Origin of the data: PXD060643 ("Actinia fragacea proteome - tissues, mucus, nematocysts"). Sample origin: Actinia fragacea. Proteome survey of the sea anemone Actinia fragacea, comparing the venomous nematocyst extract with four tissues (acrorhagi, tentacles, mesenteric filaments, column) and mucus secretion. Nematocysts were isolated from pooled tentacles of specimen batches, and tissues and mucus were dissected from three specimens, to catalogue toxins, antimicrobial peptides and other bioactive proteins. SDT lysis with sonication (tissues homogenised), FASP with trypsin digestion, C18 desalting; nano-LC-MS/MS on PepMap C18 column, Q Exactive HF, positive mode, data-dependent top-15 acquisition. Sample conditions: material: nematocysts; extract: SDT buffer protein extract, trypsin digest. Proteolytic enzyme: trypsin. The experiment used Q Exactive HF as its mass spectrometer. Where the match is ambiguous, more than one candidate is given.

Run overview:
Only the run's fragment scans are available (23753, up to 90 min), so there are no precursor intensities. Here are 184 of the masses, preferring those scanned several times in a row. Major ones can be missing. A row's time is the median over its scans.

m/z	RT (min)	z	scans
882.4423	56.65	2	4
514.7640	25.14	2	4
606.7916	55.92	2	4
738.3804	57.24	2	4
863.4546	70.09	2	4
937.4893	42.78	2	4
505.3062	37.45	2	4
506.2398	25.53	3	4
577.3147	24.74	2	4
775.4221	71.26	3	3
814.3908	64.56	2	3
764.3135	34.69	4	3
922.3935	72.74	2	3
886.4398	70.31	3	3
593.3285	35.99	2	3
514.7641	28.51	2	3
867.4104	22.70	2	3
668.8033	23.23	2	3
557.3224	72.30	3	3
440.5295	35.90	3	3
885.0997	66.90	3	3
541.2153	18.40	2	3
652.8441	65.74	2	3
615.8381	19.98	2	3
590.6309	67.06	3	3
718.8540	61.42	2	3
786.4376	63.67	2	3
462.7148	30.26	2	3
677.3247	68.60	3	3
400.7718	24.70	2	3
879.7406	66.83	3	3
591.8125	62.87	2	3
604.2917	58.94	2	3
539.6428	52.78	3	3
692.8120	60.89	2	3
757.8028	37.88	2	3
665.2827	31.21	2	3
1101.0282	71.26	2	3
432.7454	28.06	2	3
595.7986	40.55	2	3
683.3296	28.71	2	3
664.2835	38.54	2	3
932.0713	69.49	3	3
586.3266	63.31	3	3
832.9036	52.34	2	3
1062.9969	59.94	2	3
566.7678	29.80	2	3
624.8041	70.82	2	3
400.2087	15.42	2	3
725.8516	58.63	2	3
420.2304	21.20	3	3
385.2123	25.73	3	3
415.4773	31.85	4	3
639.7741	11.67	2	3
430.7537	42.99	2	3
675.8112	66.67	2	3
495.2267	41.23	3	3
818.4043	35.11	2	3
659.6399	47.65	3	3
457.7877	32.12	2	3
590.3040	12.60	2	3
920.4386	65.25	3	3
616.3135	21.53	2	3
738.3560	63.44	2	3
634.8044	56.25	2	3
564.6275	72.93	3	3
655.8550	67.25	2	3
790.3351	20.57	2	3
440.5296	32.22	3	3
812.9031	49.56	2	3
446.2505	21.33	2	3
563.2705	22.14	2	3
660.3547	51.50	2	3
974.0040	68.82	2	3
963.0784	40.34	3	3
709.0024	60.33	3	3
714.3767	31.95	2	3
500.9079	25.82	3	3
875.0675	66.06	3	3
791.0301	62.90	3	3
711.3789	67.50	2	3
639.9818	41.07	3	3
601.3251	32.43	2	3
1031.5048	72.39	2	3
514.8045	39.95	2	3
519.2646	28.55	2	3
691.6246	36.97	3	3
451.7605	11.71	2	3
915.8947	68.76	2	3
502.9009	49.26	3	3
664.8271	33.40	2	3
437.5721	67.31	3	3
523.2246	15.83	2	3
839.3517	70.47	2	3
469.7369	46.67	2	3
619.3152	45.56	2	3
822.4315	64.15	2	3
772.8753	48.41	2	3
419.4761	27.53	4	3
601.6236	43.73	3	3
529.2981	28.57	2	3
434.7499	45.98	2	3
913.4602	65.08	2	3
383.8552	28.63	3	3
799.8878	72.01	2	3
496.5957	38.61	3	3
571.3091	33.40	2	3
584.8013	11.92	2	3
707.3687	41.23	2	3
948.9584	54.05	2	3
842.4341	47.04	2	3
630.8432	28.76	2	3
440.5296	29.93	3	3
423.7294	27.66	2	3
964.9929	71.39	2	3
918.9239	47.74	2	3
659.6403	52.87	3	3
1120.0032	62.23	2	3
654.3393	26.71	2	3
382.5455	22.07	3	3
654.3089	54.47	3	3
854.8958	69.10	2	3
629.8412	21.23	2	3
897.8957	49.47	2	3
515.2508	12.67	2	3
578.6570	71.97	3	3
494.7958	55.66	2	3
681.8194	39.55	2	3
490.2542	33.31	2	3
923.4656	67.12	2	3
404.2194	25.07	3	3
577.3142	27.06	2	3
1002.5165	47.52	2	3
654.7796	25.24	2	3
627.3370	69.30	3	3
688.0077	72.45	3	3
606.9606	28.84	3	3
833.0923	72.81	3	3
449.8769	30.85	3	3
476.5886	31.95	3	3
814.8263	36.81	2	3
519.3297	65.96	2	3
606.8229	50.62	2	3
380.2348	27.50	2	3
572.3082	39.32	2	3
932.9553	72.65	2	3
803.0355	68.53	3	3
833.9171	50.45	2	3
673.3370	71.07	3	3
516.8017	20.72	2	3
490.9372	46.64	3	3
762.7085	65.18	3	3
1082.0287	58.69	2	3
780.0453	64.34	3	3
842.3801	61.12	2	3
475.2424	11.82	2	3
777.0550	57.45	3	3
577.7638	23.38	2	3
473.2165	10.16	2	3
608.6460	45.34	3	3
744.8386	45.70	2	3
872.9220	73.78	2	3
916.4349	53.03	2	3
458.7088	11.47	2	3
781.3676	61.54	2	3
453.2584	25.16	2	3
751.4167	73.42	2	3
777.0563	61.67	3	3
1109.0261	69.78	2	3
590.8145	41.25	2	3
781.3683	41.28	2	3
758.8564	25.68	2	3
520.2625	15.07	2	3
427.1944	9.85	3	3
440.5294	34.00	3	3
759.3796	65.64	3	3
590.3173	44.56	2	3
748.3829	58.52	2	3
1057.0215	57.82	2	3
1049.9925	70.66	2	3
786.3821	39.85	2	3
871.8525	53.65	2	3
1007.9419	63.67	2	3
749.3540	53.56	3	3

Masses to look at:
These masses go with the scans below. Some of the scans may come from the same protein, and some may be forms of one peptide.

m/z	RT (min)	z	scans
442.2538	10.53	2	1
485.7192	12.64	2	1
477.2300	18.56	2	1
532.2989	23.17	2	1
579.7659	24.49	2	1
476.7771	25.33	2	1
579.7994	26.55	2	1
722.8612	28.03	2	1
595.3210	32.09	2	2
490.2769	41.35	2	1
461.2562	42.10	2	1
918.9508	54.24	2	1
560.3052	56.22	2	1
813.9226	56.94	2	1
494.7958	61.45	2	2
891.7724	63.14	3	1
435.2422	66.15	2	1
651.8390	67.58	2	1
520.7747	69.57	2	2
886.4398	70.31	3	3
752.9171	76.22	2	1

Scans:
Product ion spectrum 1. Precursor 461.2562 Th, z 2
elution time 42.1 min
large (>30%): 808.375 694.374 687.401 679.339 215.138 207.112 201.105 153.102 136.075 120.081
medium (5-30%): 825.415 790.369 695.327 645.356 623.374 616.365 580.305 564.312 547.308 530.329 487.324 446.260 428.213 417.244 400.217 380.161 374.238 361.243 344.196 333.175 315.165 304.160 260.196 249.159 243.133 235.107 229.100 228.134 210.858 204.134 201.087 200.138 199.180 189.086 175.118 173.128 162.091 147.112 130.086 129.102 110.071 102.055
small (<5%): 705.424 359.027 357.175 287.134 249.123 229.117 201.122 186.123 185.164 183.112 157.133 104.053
Assignment: SFAELNIK
Confidence: 0.99
Lower-ranked matches: nothing close
Protein: Uncharacterized protein LOC116286609 (LOC116286609, A0A6P8H8E7, Actinia tenebrosa)
Identified fragments: 207.112 (a2); 120.081 (imm. F); 687.401 (y6); 129.102 (y1-18); 147.112 (y1); 235.107 (b2); 130.086 (y1-17); 260.196 (y2); 428.213 (int. AELN); 616.365 (y5); 487.324 (y4); 102.055 (imm. E); 374.238 (y3); 357.175 (int. ELN)

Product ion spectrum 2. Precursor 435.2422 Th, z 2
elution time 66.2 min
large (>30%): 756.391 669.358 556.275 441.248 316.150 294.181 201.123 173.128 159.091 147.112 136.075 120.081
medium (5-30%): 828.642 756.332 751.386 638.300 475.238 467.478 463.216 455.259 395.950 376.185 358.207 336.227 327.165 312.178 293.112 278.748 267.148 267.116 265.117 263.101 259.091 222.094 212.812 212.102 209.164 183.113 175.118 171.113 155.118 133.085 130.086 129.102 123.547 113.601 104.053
Assignment: LSLDFFK
Confidence: 0.99
Lower-ranked matches: nothing close
Protein: Uncharacterized protein LOC116286609 (LOC116286609, A0A6P8H8E7, Actinia tenebrosa)
Identified fragments: 756.391 (y6); 120.081 (imm. F); 173.128 (a2); 294.181 (y2); 669.358 (y5); 556.275 (y4); 441.248 (y3); 316.150 (int. SLD); 147.112 (y1); 201.123 (b2); 129.102 (y1-18); 130.086 (y1-17); 463.216 (int. SLDF); 183.113 (b2-18); 263.101 (int. DF); 376.185 (int. LDF)

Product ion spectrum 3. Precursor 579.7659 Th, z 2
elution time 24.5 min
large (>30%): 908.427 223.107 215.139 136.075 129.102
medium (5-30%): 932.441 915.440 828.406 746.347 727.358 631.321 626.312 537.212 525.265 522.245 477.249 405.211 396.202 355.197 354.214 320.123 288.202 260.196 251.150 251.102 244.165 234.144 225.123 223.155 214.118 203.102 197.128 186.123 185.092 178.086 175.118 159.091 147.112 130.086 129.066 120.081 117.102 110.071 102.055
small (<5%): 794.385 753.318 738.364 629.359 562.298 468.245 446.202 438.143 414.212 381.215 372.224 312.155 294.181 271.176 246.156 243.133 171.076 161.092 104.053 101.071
Assignment: SYGGYC(+57.02)VQPK
Confidence: 0.99
Lower-ranked matches: nothing close
Protein: Uncharacterized protein LOC116286609 (LOC116286609, A0A6P8H8E7, Actinia tenebrosa)
Identified fragments: 223.107 (a2); 136.075 (imm. Y); 129.102 (y1-18); 908.427 (y8); 147.112 (y1); 244.165 (y2); 130.086 (y1-17); 251.102 (b2); 355.197 (y3-17); 631.321 (y5); 354.214 (y3-18); 372.224 (y3); 101.071 (imm. Q); 794.385 (y6); 438.143 (int. GGYC(+57.02)); 446.202 (y8-17^2+)

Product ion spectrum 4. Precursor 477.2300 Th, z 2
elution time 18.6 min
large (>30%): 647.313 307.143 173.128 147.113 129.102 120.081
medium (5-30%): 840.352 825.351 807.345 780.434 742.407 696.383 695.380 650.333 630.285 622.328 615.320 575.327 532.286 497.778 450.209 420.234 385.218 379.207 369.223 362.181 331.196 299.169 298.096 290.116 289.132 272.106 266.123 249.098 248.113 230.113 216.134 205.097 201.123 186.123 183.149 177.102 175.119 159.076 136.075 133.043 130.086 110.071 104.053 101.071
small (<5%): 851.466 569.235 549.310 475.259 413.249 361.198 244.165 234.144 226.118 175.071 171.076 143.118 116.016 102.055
Assignment: RLDFDC(+57.02)K
Confidence: 0.98
Lower-ranked matches: nothing close
Protein: Endophilin-A3-like (LOC116296801, A0A6P8HZC3, Actinia tenebrosa)
Identified fragments: 647.313 (b5); 129.102 (y1-18); 307.143 (y2); 120.081 (imm. F); 147.113 (y1); 385.218 (b3); 130.086 (y1-17); 133.043 (imm. C(cam)); 532.286 (b4); 630.285 (b5-17); 289.132 (y2-18); 290.116 (y2-17); 807.345 (b6); 569.235 (y4)

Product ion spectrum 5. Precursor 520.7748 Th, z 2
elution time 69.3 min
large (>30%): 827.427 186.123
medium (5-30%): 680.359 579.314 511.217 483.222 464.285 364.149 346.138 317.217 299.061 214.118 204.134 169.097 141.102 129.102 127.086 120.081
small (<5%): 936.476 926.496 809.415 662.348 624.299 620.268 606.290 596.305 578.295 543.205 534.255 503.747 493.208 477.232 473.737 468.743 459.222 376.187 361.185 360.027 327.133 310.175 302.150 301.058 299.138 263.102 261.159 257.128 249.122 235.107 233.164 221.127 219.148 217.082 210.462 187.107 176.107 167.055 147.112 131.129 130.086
Assignment: no confident match

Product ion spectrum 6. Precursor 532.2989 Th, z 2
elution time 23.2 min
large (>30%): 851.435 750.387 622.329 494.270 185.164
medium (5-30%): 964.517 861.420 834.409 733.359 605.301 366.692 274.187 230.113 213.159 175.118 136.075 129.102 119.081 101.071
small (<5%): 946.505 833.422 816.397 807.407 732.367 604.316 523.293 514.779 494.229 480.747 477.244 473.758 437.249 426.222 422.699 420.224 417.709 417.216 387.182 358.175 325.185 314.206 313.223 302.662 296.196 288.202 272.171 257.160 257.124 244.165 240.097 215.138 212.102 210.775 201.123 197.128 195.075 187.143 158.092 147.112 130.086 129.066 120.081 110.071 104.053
Assignment: VLTQQGYVR
Confidence: 0.99
Lower-ranked matches: nothing close
Protein: Carboxylic ester hydrolase (LOC116296680, A0A6P8I7D5, Actinia tenebrosa)
Identified fragments: 851.435 (y7); 185.164 (a2); 622.329 (y5); 494.270 (y4); 750.387 (y6); 213.159 (b2); 175.118 (y1); 230.113 (int. TQ); 733.359 (y6-17); 964.517 (y8); 605.301 (y5-17); 274.187 (y2); 101.071 (imm. Q); 136.075 (imm. Y); 834.409 (y7-17); 473.758 (y8-18^2+); 215.138 (int. LT); 417.709 (y7-17^2+); 212.102 (int. TQ-18); 833.422 (y7-18); 314.206 (b3); 187.143 (int. LT-28); 523.293 (precursor-18^2+); 257.160 (y2-17); 158.092 (y1-17); 946.505 (y8-18); 437.249 (y3); 197.128 (int. LT-18); 426.222 (y7^2+); 257.124 (int. QQ); 296.196 (b3-18); 417.216 (y7-18^2+); 477.244 (y4-17); 420.224 (y3-17)

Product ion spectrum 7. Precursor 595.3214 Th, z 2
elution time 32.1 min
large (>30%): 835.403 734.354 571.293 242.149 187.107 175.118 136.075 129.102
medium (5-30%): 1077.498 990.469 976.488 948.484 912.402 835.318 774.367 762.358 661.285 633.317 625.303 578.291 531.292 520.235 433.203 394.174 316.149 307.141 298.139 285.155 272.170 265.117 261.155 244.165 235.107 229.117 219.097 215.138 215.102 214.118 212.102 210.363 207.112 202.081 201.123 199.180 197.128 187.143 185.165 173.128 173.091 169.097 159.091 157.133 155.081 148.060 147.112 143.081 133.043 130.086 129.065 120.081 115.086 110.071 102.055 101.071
Assignment: GALITYGQNPR
Confidence: 0.98
Lower-ranked matches: nothing close
Protein: Uncharacterized protein LOC116301855 (LOC116301855, A0A6P8IJF6, Actinia tenebrosa)
Identified fragments: 835.403 (y7); 242.149 (b3); 734.354 (y6); 136.075 (imm. Y); 571.293 (y5); 175.118 (y1); 531.292 (y9^2+); 948.484 (y8); 129.065 (b2); 101.071 (a2); 272.170 (y2)

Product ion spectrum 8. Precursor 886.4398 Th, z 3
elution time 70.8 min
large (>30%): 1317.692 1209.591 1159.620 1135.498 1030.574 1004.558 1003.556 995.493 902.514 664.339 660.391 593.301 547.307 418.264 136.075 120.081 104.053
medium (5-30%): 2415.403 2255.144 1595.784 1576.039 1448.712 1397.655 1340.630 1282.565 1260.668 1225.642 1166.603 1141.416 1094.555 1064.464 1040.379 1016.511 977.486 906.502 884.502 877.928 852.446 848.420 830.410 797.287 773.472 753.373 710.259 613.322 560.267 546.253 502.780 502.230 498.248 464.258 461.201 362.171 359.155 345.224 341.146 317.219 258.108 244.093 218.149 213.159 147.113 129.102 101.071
Assignment: AAIHAEAPSFVDMGTEQEILETGIK
Confidence: 0.99
Lower-ranked matches: nothing close
Protein: ATP synthase subunit beta (LOC116305101, A0A6P8IV21, Actinia tenebrosa)
Identified fragments: 664.339 (b7); 120.081 (imm. F); 1317.692 (y12); 995.493 (b10); 1209.591 (b12); 660.391 (y6); 1030.574 (y9); 547.307 (y5); 902.514 (y8); 593.301 (b6); 104.053 (imm. M); 418.264 (y4); 1159.620 (y10); 830.410 (b9-18); 147.113 (y1); 773.472 (y7); 1094.555 (b11); 546.253 (int. PSFVD); 317.219 (y3); 464.258 (b5); 1340.630 (b13); 1448.712 (y13); 498.248 (b10^2+); 848.420 (b9); 129.102 (y1-18); 362.171 (int. FVD); 1260.668 (y11); 1397.655 (b14); 101.071 (imm. Q); 977.486 (b10-18); 359.155 (int. TEQ); 884.502 (y8-18); 341.146 (int. TEQ-18); 258.108 (int. EQ)

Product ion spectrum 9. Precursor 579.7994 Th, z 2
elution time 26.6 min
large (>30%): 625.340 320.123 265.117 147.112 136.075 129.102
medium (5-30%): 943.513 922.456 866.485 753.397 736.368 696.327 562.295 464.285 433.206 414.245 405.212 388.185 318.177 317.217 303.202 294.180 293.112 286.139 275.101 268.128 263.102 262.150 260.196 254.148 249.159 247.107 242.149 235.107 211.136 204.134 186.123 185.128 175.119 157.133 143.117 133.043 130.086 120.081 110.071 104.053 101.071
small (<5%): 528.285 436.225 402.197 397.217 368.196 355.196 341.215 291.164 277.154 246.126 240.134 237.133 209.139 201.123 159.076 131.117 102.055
Assignment: EYLQPNPAAR
Confidence: 0.99
Lower-ranked matches: nothing close
Protein: Endophilin-A3-like (LOC116296801, A0A6P8HZC3, Actinia tenebrosa)
Identified fragments: 625.340 (y6); 265.117 (a2); 136.075 (imm. Y); 293.112 (b2); 175.119 (y1); 753.397 (y7); 101.071 (imm. Q); 405.212 (int. YLQ); 414.245 (y4); 866.485 (y8); 736.368 (y7-17); 388.185 (b3-18); 275.101 (b2-18); 102.055 (a1); 397.217 (y4-17); 240.134 (int. PAA); 528.285 (y5)

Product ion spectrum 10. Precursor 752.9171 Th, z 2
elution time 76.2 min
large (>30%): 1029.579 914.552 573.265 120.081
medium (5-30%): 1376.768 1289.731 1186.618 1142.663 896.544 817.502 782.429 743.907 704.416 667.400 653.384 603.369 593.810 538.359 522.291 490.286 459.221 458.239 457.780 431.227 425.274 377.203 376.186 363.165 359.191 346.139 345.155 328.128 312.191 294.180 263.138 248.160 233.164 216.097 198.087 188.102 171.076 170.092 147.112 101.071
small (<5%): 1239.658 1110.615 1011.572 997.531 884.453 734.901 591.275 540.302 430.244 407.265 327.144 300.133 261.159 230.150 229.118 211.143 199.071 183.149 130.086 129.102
Assignment: QSFLDPLTLLETK
Confidence: 0.99
Lower-ranked matches: nothing close
Protein: Endophilin-A3-like (LOC116296801, A0A6P8HZC3, Actinia tenebrosa)
Identified fragments: 914.552 (y8); 120.081 (imm. F); 1029.579 (y9); 573.265 (b5-18); 743.907 (precursor-18^2+); 363.165 (b3); 1142.663 (y10); 704.416 (y6); 345.155 (b3-18); 216.097 (b2); 198.087 (b2-18); 248.160 (y2); 1289.731 (y11); 490.286 (y4); 188.102 (a2); 603.369 (y5); 377.203 (y3); 101.071 (a1); 376.186 (int. FLD); 458.239 (b4-18); 667.400 (int. PLTLLE); 359.191 (y3-18); 457.780 (y8^2+); 896.544 (y8-18); 538.359 (int. PLTLL); 147.112 (y1); 346.139 (b3-17); 233.164 (int. FL-28); 312.191 (int. PLT); 459.221 (b4-17); 1376.768 (y12); 817.502 (y7); 425.274 (int. PLTL); 294.180 (int. PLT-18); 129.102 (y1-18); 199.071 (b2-17); 997.531 (b9-18); 183.149 (int. PL-28); 1239.658 (b11-18); 211.143 (int. PL); 1011.572 (y9-18); 1110.615 (b10-18); 261.159 (int. FL); 130.086 (y1-17); 229.118 (int. LD); 230.150 (y2-18); 884.453 (b8-18); 591.275 (b5)

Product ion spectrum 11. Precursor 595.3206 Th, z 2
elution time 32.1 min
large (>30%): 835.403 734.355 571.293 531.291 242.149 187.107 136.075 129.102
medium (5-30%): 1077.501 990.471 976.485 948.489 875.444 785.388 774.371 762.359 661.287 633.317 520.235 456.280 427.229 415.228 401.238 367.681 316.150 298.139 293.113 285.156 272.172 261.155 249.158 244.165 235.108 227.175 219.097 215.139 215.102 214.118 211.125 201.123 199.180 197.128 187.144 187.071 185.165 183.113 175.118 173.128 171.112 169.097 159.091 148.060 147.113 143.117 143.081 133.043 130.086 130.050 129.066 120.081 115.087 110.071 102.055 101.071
Same precursor as scan 7 and at about the same time. Recurring here: scan 7's b3, y1, y2, y5, y6, y7, y8 and y9^2+.
Assignment: GALITYGQNPR
Confidence: 0.98
Lower-ranked matches: nothing close
Protein: Uncharacterized protein LOC116301855 (LOC116301855, A0A6P8IJF6, Actinia tenebrosa)
Identified fragments: 835.403 (y7); 242.149 (b3); 734.355 (y6); 136.075 (imm. Y); 531.291 (y9^2+); 571.293 (y5); 948.489 (y8); 175.118 (y1); 129.066 (b2); 101.071 (a2); 272.172 (y2); 367.681 (y6^2+); 456.280 (b5)

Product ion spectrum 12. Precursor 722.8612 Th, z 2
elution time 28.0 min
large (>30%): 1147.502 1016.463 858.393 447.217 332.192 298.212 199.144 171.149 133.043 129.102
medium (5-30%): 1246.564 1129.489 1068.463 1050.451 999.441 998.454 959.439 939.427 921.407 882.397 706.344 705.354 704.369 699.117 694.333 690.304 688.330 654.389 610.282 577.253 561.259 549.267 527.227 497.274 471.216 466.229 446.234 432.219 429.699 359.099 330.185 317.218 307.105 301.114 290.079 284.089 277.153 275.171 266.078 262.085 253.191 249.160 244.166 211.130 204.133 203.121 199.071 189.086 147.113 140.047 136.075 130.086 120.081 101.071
Assignment: VVVMGTPAEEGNGGK
Confidence: 0.99
Lower-ranked matches: nothing close
Protein: Peptidase M20 domain-containing protein 2 (LOC116301245, A0A6P8IHE1, Actinia tenebrosa)
Identified fragments: 858.393 (y9); 199.144 (b2); 1016.463 (y11); 171.149 (a2); 298.212 (b3); 129.102 (y1-18); 1147.502 (y12); 147.113 (y1); 1246.564 (y13); 959.439 (y10); 561.259 (y6); 432.219 (y5); 998.454 (y11-18); 301.114 (int. EGN); 429.699 (y9^2+); 999.441 (y11-17); 690.304 (y7); 1129.489 (y12-18); 471.216 (y10-18^2+); 204.133 (y2); 130.086 (y1-17); 330.185 (int. VVM)

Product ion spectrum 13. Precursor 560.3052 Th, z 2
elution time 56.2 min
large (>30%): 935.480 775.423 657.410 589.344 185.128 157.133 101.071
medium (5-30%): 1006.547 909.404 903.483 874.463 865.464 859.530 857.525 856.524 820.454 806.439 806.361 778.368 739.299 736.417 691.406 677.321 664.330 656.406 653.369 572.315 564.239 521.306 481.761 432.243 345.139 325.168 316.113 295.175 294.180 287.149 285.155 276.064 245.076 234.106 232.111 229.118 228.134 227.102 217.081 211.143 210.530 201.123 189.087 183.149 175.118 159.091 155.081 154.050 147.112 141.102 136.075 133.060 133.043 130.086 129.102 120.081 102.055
Assignment: ALDEAVNIFK
Confidence: 0.99
Lower-ranked matches: nothing close
Protein: Uncharacterized protein LOC116301855 (LOC116301855, A0A6P8IJF6, Actinia tenebrosa)
Identified fragments: 157.133 (a2); 185.128 (b2); 935.480 (y8); 147.112 (y1); 129.102 (y1-18); 120.081 (imm. F); 102.055 (imm. E); 820.454 (y7); 316.113 (int. DEA); 130.086 (y1-17); 294.180 (y2); 521.306 (y4); 691.406 (y6); 285.155 (int. AVN)

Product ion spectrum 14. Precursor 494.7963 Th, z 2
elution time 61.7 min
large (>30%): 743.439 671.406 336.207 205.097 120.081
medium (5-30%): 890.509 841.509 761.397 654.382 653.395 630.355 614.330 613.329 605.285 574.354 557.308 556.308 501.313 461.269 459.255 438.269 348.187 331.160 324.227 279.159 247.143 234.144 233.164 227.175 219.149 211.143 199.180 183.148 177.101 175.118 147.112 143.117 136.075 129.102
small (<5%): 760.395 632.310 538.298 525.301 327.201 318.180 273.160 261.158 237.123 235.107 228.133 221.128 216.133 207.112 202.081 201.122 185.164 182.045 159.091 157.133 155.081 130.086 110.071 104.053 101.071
Assignment: FGLPLLNSK
Confidence: 0.99
Lower-ranked matches: nothing close
Protein: Carboxylic ester hydrolase (LOC116296680, A0A6P8I7D5, Actinia tenebrosa)
Identified fragments: 120.081 (imm. F); 671.406 (y6); 205.097 (b2); 336.207 (y6^2+); 461.269 (y4); 199.180 (int. LL-28); 348.187 (y3); 574.354 (y5); 211.143 (int. LP); 183.148 (int. LP-28); 147.112 (y1); 129.102 (y1-18); 177.101 (a2); 324.227 (int. LPL); 227.175 (int. LL); 438.269 (int. PLLN); 654.382 (y6-17); 841.509 (y8); 653.395 (y6-18); 234.144 (y2); 331.160 (y3-17); 318.180 (b3); 525.301 (int. PLLNS); 228.133 (int. LN); 130.086 (y1-17); 327.201 (y6-18^2+); 216.133 (y2-18); 202.081 (int. NS)

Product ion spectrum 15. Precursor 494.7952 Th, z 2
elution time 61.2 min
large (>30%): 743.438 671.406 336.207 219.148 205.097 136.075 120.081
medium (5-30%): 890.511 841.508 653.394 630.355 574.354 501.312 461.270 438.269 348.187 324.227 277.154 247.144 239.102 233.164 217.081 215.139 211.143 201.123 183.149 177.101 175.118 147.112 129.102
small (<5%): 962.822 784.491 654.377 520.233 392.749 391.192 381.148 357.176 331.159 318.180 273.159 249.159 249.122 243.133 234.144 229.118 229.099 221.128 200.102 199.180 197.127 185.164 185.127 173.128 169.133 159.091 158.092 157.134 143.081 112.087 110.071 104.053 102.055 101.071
Same precursor as scan 14. Shared peaks include that scan's y1, y2, y3, y4, y5, y6, y6^2+ and y8.
Assignment: FGLPLLNSK
Confidence: 0.99
Lower-ranked matches: nothing close
Protein: Carboxylic ester hydrolase (LOC116296680, A0A6P8I7D5, Actinia tenebrosa)
Identified fragments: 120.081 (imm. F); 671.406 (y6); 205.097 (b2); 336.207 (y6^2+); 461.270 (y4); 348.187 (y3); 211.143 (int. LP); 574.354 (y5); 183.149 (int. LP-28); 129.102 (y1-18); 147.112 (y1); 841.508 (y8); 177.101 (a2); 324.227 (int. LPL); 438.269 (int. PLLN); 653.394 (y6-18); 234.144 (y2); 331.159 (y3-17); 784.491 (y7); 392.749 (y7^2+); 318.180 (b3); 654.377 (y6-17)
Probably mixed in: VFLENVIR, charge 2, m/z 495.29; its peaks: 175.118 (y1); 247.144 (b2); 501.312 (y4); 630.355 (y5); 743.438 (y6); 890.511 (y7)

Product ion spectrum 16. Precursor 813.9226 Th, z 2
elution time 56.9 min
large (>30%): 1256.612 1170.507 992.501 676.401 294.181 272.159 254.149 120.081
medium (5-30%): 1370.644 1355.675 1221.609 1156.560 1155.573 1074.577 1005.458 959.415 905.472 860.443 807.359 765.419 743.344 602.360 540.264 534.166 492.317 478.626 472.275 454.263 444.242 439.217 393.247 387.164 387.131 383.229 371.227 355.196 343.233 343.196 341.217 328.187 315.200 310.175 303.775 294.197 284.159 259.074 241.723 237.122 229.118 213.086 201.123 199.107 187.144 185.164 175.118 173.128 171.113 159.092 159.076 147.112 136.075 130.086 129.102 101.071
Assignment: ASLVTYSNDPSVVFK
Confidence: 0.99
Lower-ranked matches: nothing close
Protein: Uncharacterized protein LOC116301855 (LOC116301855, A0A6P8IJF6, Actinia tenebrosa)
Identified fragments: 254.149 (b3-18); 676.401 (y6); 1256.612 (y11); 272.159 (b3); 992.501 (y9); 294.181 (y2); 120.081 (imm. F); 1155.573 (y10); 147.112 (y1); 201.123 (int. SL); 129.102 (y1-18); 173.128 (int. SL-28); 1355.675 (y12); 393.247 (y3); 136.075 (imm. Y); 905.472 (y8); 343.233 (a4); 472.275 (b5); 130.086 (y1-17); 383.229 (int. PSVV); 159.076 (b2); 213.086 (int. DP); 371.227 (b4); 284.159 (int. PSV); 492.317 (y4); 454.263 (b5-18)

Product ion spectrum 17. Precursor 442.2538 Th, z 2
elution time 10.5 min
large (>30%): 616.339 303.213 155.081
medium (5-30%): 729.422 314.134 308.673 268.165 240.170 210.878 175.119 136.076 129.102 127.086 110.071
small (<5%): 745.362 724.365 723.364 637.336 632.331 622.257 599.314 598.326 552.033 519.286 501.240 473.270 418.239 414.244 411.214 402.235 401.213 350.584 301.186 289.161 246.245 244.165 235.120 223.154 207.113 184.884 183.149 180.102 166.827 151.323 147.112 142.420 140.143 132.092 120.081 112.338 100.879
Assignment: GPIPTDKR
Confidence: 0.99
Lower-ranked matches: nothing close
Protein: ATP synthase subunit beta (LOC116305101, A0A6P8IV21, Actinia tenebrosa)
Identified fragments: 616.339 (y5); 155.081 (b2); 303.213 (y2); 127.086 (a2); 308.673 (y5^2+); 175.119 (y1); 729.422 (y6); 240.170 (a3); 268.165 (b3); 314.134 (int. PTD); 519.286 (y4); 598.326 (y5-18); 599.314 (y5-17); 418.239 (y3); 401.213 (y3-17)

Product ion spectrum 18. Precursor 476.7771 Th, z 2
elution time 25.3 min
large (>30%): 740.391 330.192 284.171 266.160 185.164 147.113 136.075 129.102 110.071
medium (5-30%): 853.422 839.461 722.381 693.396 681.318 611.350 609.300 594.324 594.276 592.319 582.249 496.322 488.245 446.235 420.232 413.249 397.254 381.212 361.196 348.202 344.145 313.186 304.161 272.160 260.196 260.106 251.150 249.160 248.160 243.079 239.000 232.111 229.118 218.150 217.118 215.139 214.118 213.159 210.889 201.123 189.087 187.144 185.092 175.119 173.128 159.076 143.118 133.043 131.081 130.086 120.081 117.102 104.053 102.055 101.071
Assignment: LVEDVLHK
Confidence: 0.99
Lower-ranked matches: nothing close
Protein: Endophilin-A3-like (LOC116296801, A0A6P8HZC3, Actinia tenebrosa)
Identified fragments: 185.164 (a2); 129.102 (y1-18); 740.391 (y6); 110.071 (imm. H); 266.160 (y2-18); 284.171 (y2); 147.113 (y1); 213.159 (b2); 722.381 (y6-18); 130.086 (y1-17); 839.461 (y7); 611.350 (y5); 496.322 (y4); 397.254 (y3); 344.145 (int. VED); 420.232 (y7^2+); 594.324 (y5-17); 102.055 (imm. E)

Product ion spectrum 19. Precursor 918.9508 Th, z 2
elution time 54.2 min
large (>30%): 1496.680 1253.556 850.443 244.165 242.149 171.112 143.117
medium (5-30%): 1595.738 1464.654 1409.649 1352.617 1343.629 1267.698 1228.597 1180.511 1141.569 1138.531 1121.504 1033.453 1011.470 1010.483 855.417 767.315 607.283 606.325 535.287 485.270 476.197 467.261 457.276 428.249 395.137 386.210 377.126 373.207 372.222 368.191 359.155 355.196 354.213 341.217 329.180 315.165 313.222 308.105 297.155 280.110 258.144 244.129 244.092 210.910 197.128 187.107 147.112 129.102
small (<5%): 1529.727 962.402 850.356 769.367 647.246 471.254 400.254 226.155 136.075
Assignment: GIAVSGVDQC(+57.02)PFAYQPK
Confidence: 0.99
Lower-ranked matches: nothing close
Protein: Carboxylic ester hydrolase (LOC116296680, A0A6P8I7D5, Actinia tenebrosa)
Identified fragments: 242.149 (b3); 171.112 (b2); 850.443 (y7); 1496.680 (y13); 244.165 (y2); 143.117 (a2); 1253.556 (y10); 1409.649 (y12); 1010.483 (y8); 535.287 (y4); 355.196 (y3-17); 1138.531 (y9); 258.144 (int. AVS); 606.325 (y5); 607.283 (int. PFAYQ); 372.222 (y3); 313.222 (a4); 315.165 (int. AVSG); 354.213 (y3-18); 147.112 (y1); 1352.617 (y11); 341.217 (b4); 485.270 (b6); 1121.504 (y9-17); 359.155 (int. SGVD); 428.249 (b5); 187.107 (int. VS); 129.102 (y1-18); 244.092 (int. DQ); 467.261 (b6-18); 476.197 (int. C(+57.02)PFA); 457.276 (a6); 1595.738 (y14); 244.129 (int. VSG); 226.155 (y2-18); 136.075 (imm. Y); 400.254 (a5)

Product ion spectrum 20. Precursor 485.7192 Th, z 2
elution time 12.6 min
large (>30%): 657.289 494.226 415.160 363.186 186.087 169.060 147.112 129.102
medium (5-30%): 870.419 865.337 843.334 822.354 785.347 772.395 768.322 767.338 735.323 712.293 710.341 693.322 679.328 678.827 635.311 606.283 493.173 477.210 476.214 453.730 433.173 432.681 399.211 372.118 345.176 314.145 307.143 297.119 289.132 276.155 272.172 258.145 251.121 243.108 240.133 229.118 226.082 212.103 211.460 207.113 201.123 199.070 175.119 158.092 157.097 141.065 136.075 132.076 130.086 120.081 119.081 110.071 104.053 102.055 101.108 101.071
Assignment: ANQYMSEK
Confidence: 0.99
Lower-ranked matches: nothing close
Protein: Endophilin-A3-like (LOC116296801, A0A6P8HZC3, Actinia tenebrosa)
Identified fragments: 129.102 (y1-18); 363.186 (y3); 657.289 (y5); 494.226 (y4); 147.112 (y1); 186.087 (b2); 169.060 (b2-17); 785.347 (y6); 101.071 (imm. Q); 768.322 (y6-17); 130.086 (y1-17); 136.075 (imm. Y); 104.053 (imm. M); 258.145 (y2-18); 276.155 (y2); 297.119 (b3-17); 767.338 (y6-18); 243.108 (int. NQ); 158.092 (a2); 476.214 (y4-18); 102.055 (imm. E); 345.176 (y3-18); 101.108 (imm. K); 314.145 (b3); 477.210 (b4)

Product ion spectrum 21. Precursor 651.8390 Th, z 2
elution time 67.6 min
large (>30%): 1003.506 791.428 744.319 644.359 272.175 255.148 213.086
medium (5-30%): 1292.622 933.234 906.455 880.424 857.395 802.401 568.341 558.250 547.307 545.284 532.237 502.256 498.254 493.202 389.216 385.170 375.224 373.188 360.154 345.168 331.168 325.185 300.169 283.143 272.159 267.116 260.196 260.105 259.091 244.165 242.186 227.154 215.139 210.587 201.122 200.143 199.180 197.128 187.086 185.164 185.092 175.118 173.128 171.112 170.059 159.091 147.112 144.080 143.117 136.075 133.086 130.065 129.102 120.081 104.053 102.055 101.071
Assignment: WLPDFPTADIK
Confidence: 0.99
Lower-ranked matches: nothing close
Protein: Uncharacterized protein LOC116298550 (LOC116298550, A0A6P8I4U7, Actinia tenebrosa)
Identified fragments: 272.175 (a2); 1003.506 (y9); 644.359 (y6); 791.428 (y7); 213.086 (int. PD); 502.256 (y9^2+); 385.170 (int. PTAD); 906.455 (y8); 120.081 (imm. F); 260.196 (y2); 159.091 (imm. W); 360.154 (int. PDF); 129.102 (y1-18); 147.112 (y1); 300.169 (b2); 185.092 (int. PD-28); 498.254 (int. PTADI); 558.250 (int. PDFPT); 242.186 (y2-18); 375.224 (y3); 547.307 (y5)

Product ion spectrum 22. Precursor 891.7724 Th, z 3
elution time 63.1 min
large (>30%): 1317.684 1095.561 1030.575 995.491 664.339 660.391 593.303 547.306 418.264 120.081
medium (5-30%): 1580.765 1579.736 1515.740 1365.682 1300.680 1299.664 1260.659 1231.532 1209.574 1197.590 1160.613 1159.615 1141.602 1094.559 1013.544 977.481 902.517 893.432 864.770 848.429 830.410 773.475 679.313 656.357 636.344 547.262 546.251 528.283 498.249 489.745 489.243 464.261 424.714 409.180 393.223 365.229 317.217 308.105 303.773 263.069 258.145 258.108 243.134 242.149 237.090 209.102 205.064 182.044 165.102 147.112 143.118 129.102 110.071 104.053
Relative to scan 8, this peptide measures about 16.00 Da heavier. Shared peaks include that scan's y5, y6, y7, y8, y9, y10, y11 and y12.
Assignment: AAIHAEAPSFVDM(+15.99)GTEQEILETGIK
Confidence: 0.99
Lower-ranked matches: nothing close
Protein: ATP synthase subunit beta (LOC116305101, A0A6P8IV21, Actinia tenebrosa)
Identified fragments: 664.339 (b7); 120.081 (imm. F); 418.264 (y4); 660.391 (y6); 593.303 (b6); 995.491 (b10); 1030.575 (y9); 1317.684 (y12); 547.306 (y5); 1095.561 (b11 isotope); 1160.613 (y10 isotope); 1159.615 (y10); 773.475 (y7); 902.517 (y8); 393.223 (b4); 317.217 (y3); 1094.559 (b11); 147.112 (y1); 464.261 (b5); 848.429 (b9); 977.481 (b10-18); 830.410 (b9-18); 110.071 (imm. H); 263.069 (int. DM(+15.99)); 1260.659 (y11); 1209.574 (b12); 1013.544 (y9-17); 1579.736 (y14); 365.229 (a4); 1515.740 (y14-64); 546.251 (int. PSFVD); 1141.602 (y10-18); 489.745 (b10-18^2+ isotope); 636.344 (a7); 258.108 (int. EQ); 424.714 (b9^2+); 489.243 (b10-18^2+); 104.053 (imm. M); 1299.664 (y12-18); 205.064 (int. M(+15.99)G); 129.102 (y1-18); 409.180 (int. HAEA); 209.102 (int. HA); 243.134 (int. EI); 498.249 (b10^2+)

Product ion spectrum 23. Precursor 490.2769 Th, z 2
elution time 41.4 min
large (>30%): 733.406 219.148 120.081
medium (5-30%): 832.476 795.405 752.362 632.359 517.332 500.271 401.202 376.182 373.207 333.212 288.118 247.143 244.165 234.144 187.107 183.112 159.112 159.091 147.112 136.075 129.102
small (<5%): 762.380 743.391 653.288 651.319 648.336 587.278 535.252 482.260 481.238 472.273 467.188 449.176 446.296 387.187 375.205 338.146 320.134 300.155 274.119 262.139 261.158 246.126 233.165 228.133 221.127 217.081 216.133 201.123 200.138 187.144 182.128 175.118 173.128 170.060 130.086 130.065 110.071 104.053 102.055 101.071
Assignment: FVTDALVSK
Confidence: 0.99
Lower-ranked matches: nothing close
Protein: Uncharacterized protein LOC116286317 (LOC116286317, A0A6P8H7E4, Actinia tenebrosa)
Identified fragments: 120.081 (imm. F); 219.148 (a2); 733.406 (y7); 159.112 (int. VS-28); 401.202 (int. TDAL); 288.118 (int. TDA); 234.144 (y2); 129.102 (y1-18); 247.143 (b2); 147.112 (y1); 517.332 (y5); 333.212 (y3); 183.112 (int. VT-18); 187.107 (int. VS); 632.359 (y6); 832.476 (y8); 130.086 (y1-17); 173.128 (int. VT-28); 217.081 (int. TD); 446.296 (y4); 201.123 (int. VT); 387.187 (int. VTDA); 300.155 (int. DAL); 216.133 (y2-18)

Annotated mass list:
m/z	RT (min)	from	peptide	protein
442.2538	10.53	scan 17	GPIPTDKR	ATP synthase subunit beta (A0A6P8IV21)
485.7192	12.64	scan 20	ANQYMSEK	Endophilin-A3-like (A0A6P8HZC3)
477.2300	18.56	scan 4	RLDFDC(+57.02)K	Endophilin-A3-like (A0A6P8HZC3)
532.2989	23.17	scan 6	VLTQQGYVR	Carboxylic ester hydrolase (A0A6P8I7D5)
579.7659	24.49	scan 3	SYGGYC(+57.02)VQPK	Uncharacterized protein LOC116286609 (A0A6P8H8E7)
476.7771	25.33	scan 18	LVEDVLHK	Endophilin-A3-like (A0A6P8HZC3)
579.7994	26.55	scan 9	EYLQPNPAAR	Endophilin-A3-like (A0A6P8HZC3)
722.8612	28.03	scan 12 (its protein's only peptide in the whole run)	VVVMGTPAEEGNGGK	Peptidase M20 domain-containing protein 2 (A0A6P8IHE1) (rests on one peptide)
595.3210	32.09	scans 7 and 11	GALITYGQNPR	Uncharacterized protein LOC116301855 (A0A6P8IJF6)
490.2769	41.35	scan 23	FVTDALVSK	Uncharacterized protein LOC116286317 (A0A6P8H7E4)
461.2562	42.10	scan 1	SFAELNIK	Uncharacterized protein LOC116286609 (A0A6P8H8E7)
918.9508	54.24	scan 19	GIAVSGVDQC(+57.02)PFAYQPK	Carboxylic ester hydrolase (A0A6P8I7D5)
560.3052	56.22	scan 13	ALDEAVNIFK	Uncharacterized protein LOC116301855 (A0A6P8IJF6)
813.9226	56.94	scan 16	ASLVTYSNDPSVVFK	Uncharacterized protein LOC116301855 (A0A6P8IJF6)
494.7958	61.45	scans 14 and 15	FGLPLLNSK	Carboxylic ester hydrolase (A0A6P8I7D5)
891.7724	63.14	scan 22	AAIHAEAPSFVDM(+15.99)GTEQEILETGIK	ATP synthase subunit beta (A0A6P8IV21)
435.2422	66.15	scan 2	LSLDFFK	Uncharacterized protein LOC116286609 (A0A6P8H8E7)
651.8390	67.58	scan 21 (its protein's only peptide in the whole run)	WLPDFPTADIK	Uncharacterized protein LOC116298550 (A0A6P8I4U7) (rests on one peptide)
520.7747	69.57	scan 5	no label	-
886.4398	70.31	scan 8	AAIHAEAPSFVDMGTEQEILETGIK	ATP synthase subunit beta (A0A6P8IV21)
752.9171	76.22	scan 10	QSFLDPLTLLETK	Endophilin-A3-like (A0A6P8HZC3)

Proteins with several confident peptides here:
- Scans 1, 2 and 3: 3 peptides of Uncharacterized protein LOC116286609 (LOC116286609, A0A6P8H8E7, Actinia tenebrosa). These scans cover residues 533-540, 1331-1340 and 1457-1463 of its 1468 residues.
- Scans 4, 9, 10, 18 and 20: 5 peptides of Endophilin-A3-like (LOC116296801, A0A6P8HZC3, Actinia tenebrosa). These scans cover residues 13-20, 46-53, 56-65, 137-149 and 165-171 of its 352 residues.
- Scans 6, 14, 15 and 19: 3 peptides of Carboxylic ester hydrolase (LOC116296680, A0A6P8I7D5, Actinia tenebrosa). These scans cover residues 31-39, 251-267 and 472-480 of its 582 residues.
- Scans 7, 11, 13 and 16: 3 peptides of Uncharacterized protein LOC116301855 (LOC116301855, A0A6P8IJF6, Actinia tenebrosa). These scans cover residues 4859-4869, 8286-8300 and 8521-8530 of its 10522 residues.
- Scans 8, 17 and 22: 2 peptides of ATP synthase subunit beta (LOC116305101, A0A6P8IV21, Actinia tenebrosa). These scans cover residues 184-216 of its 556 residues.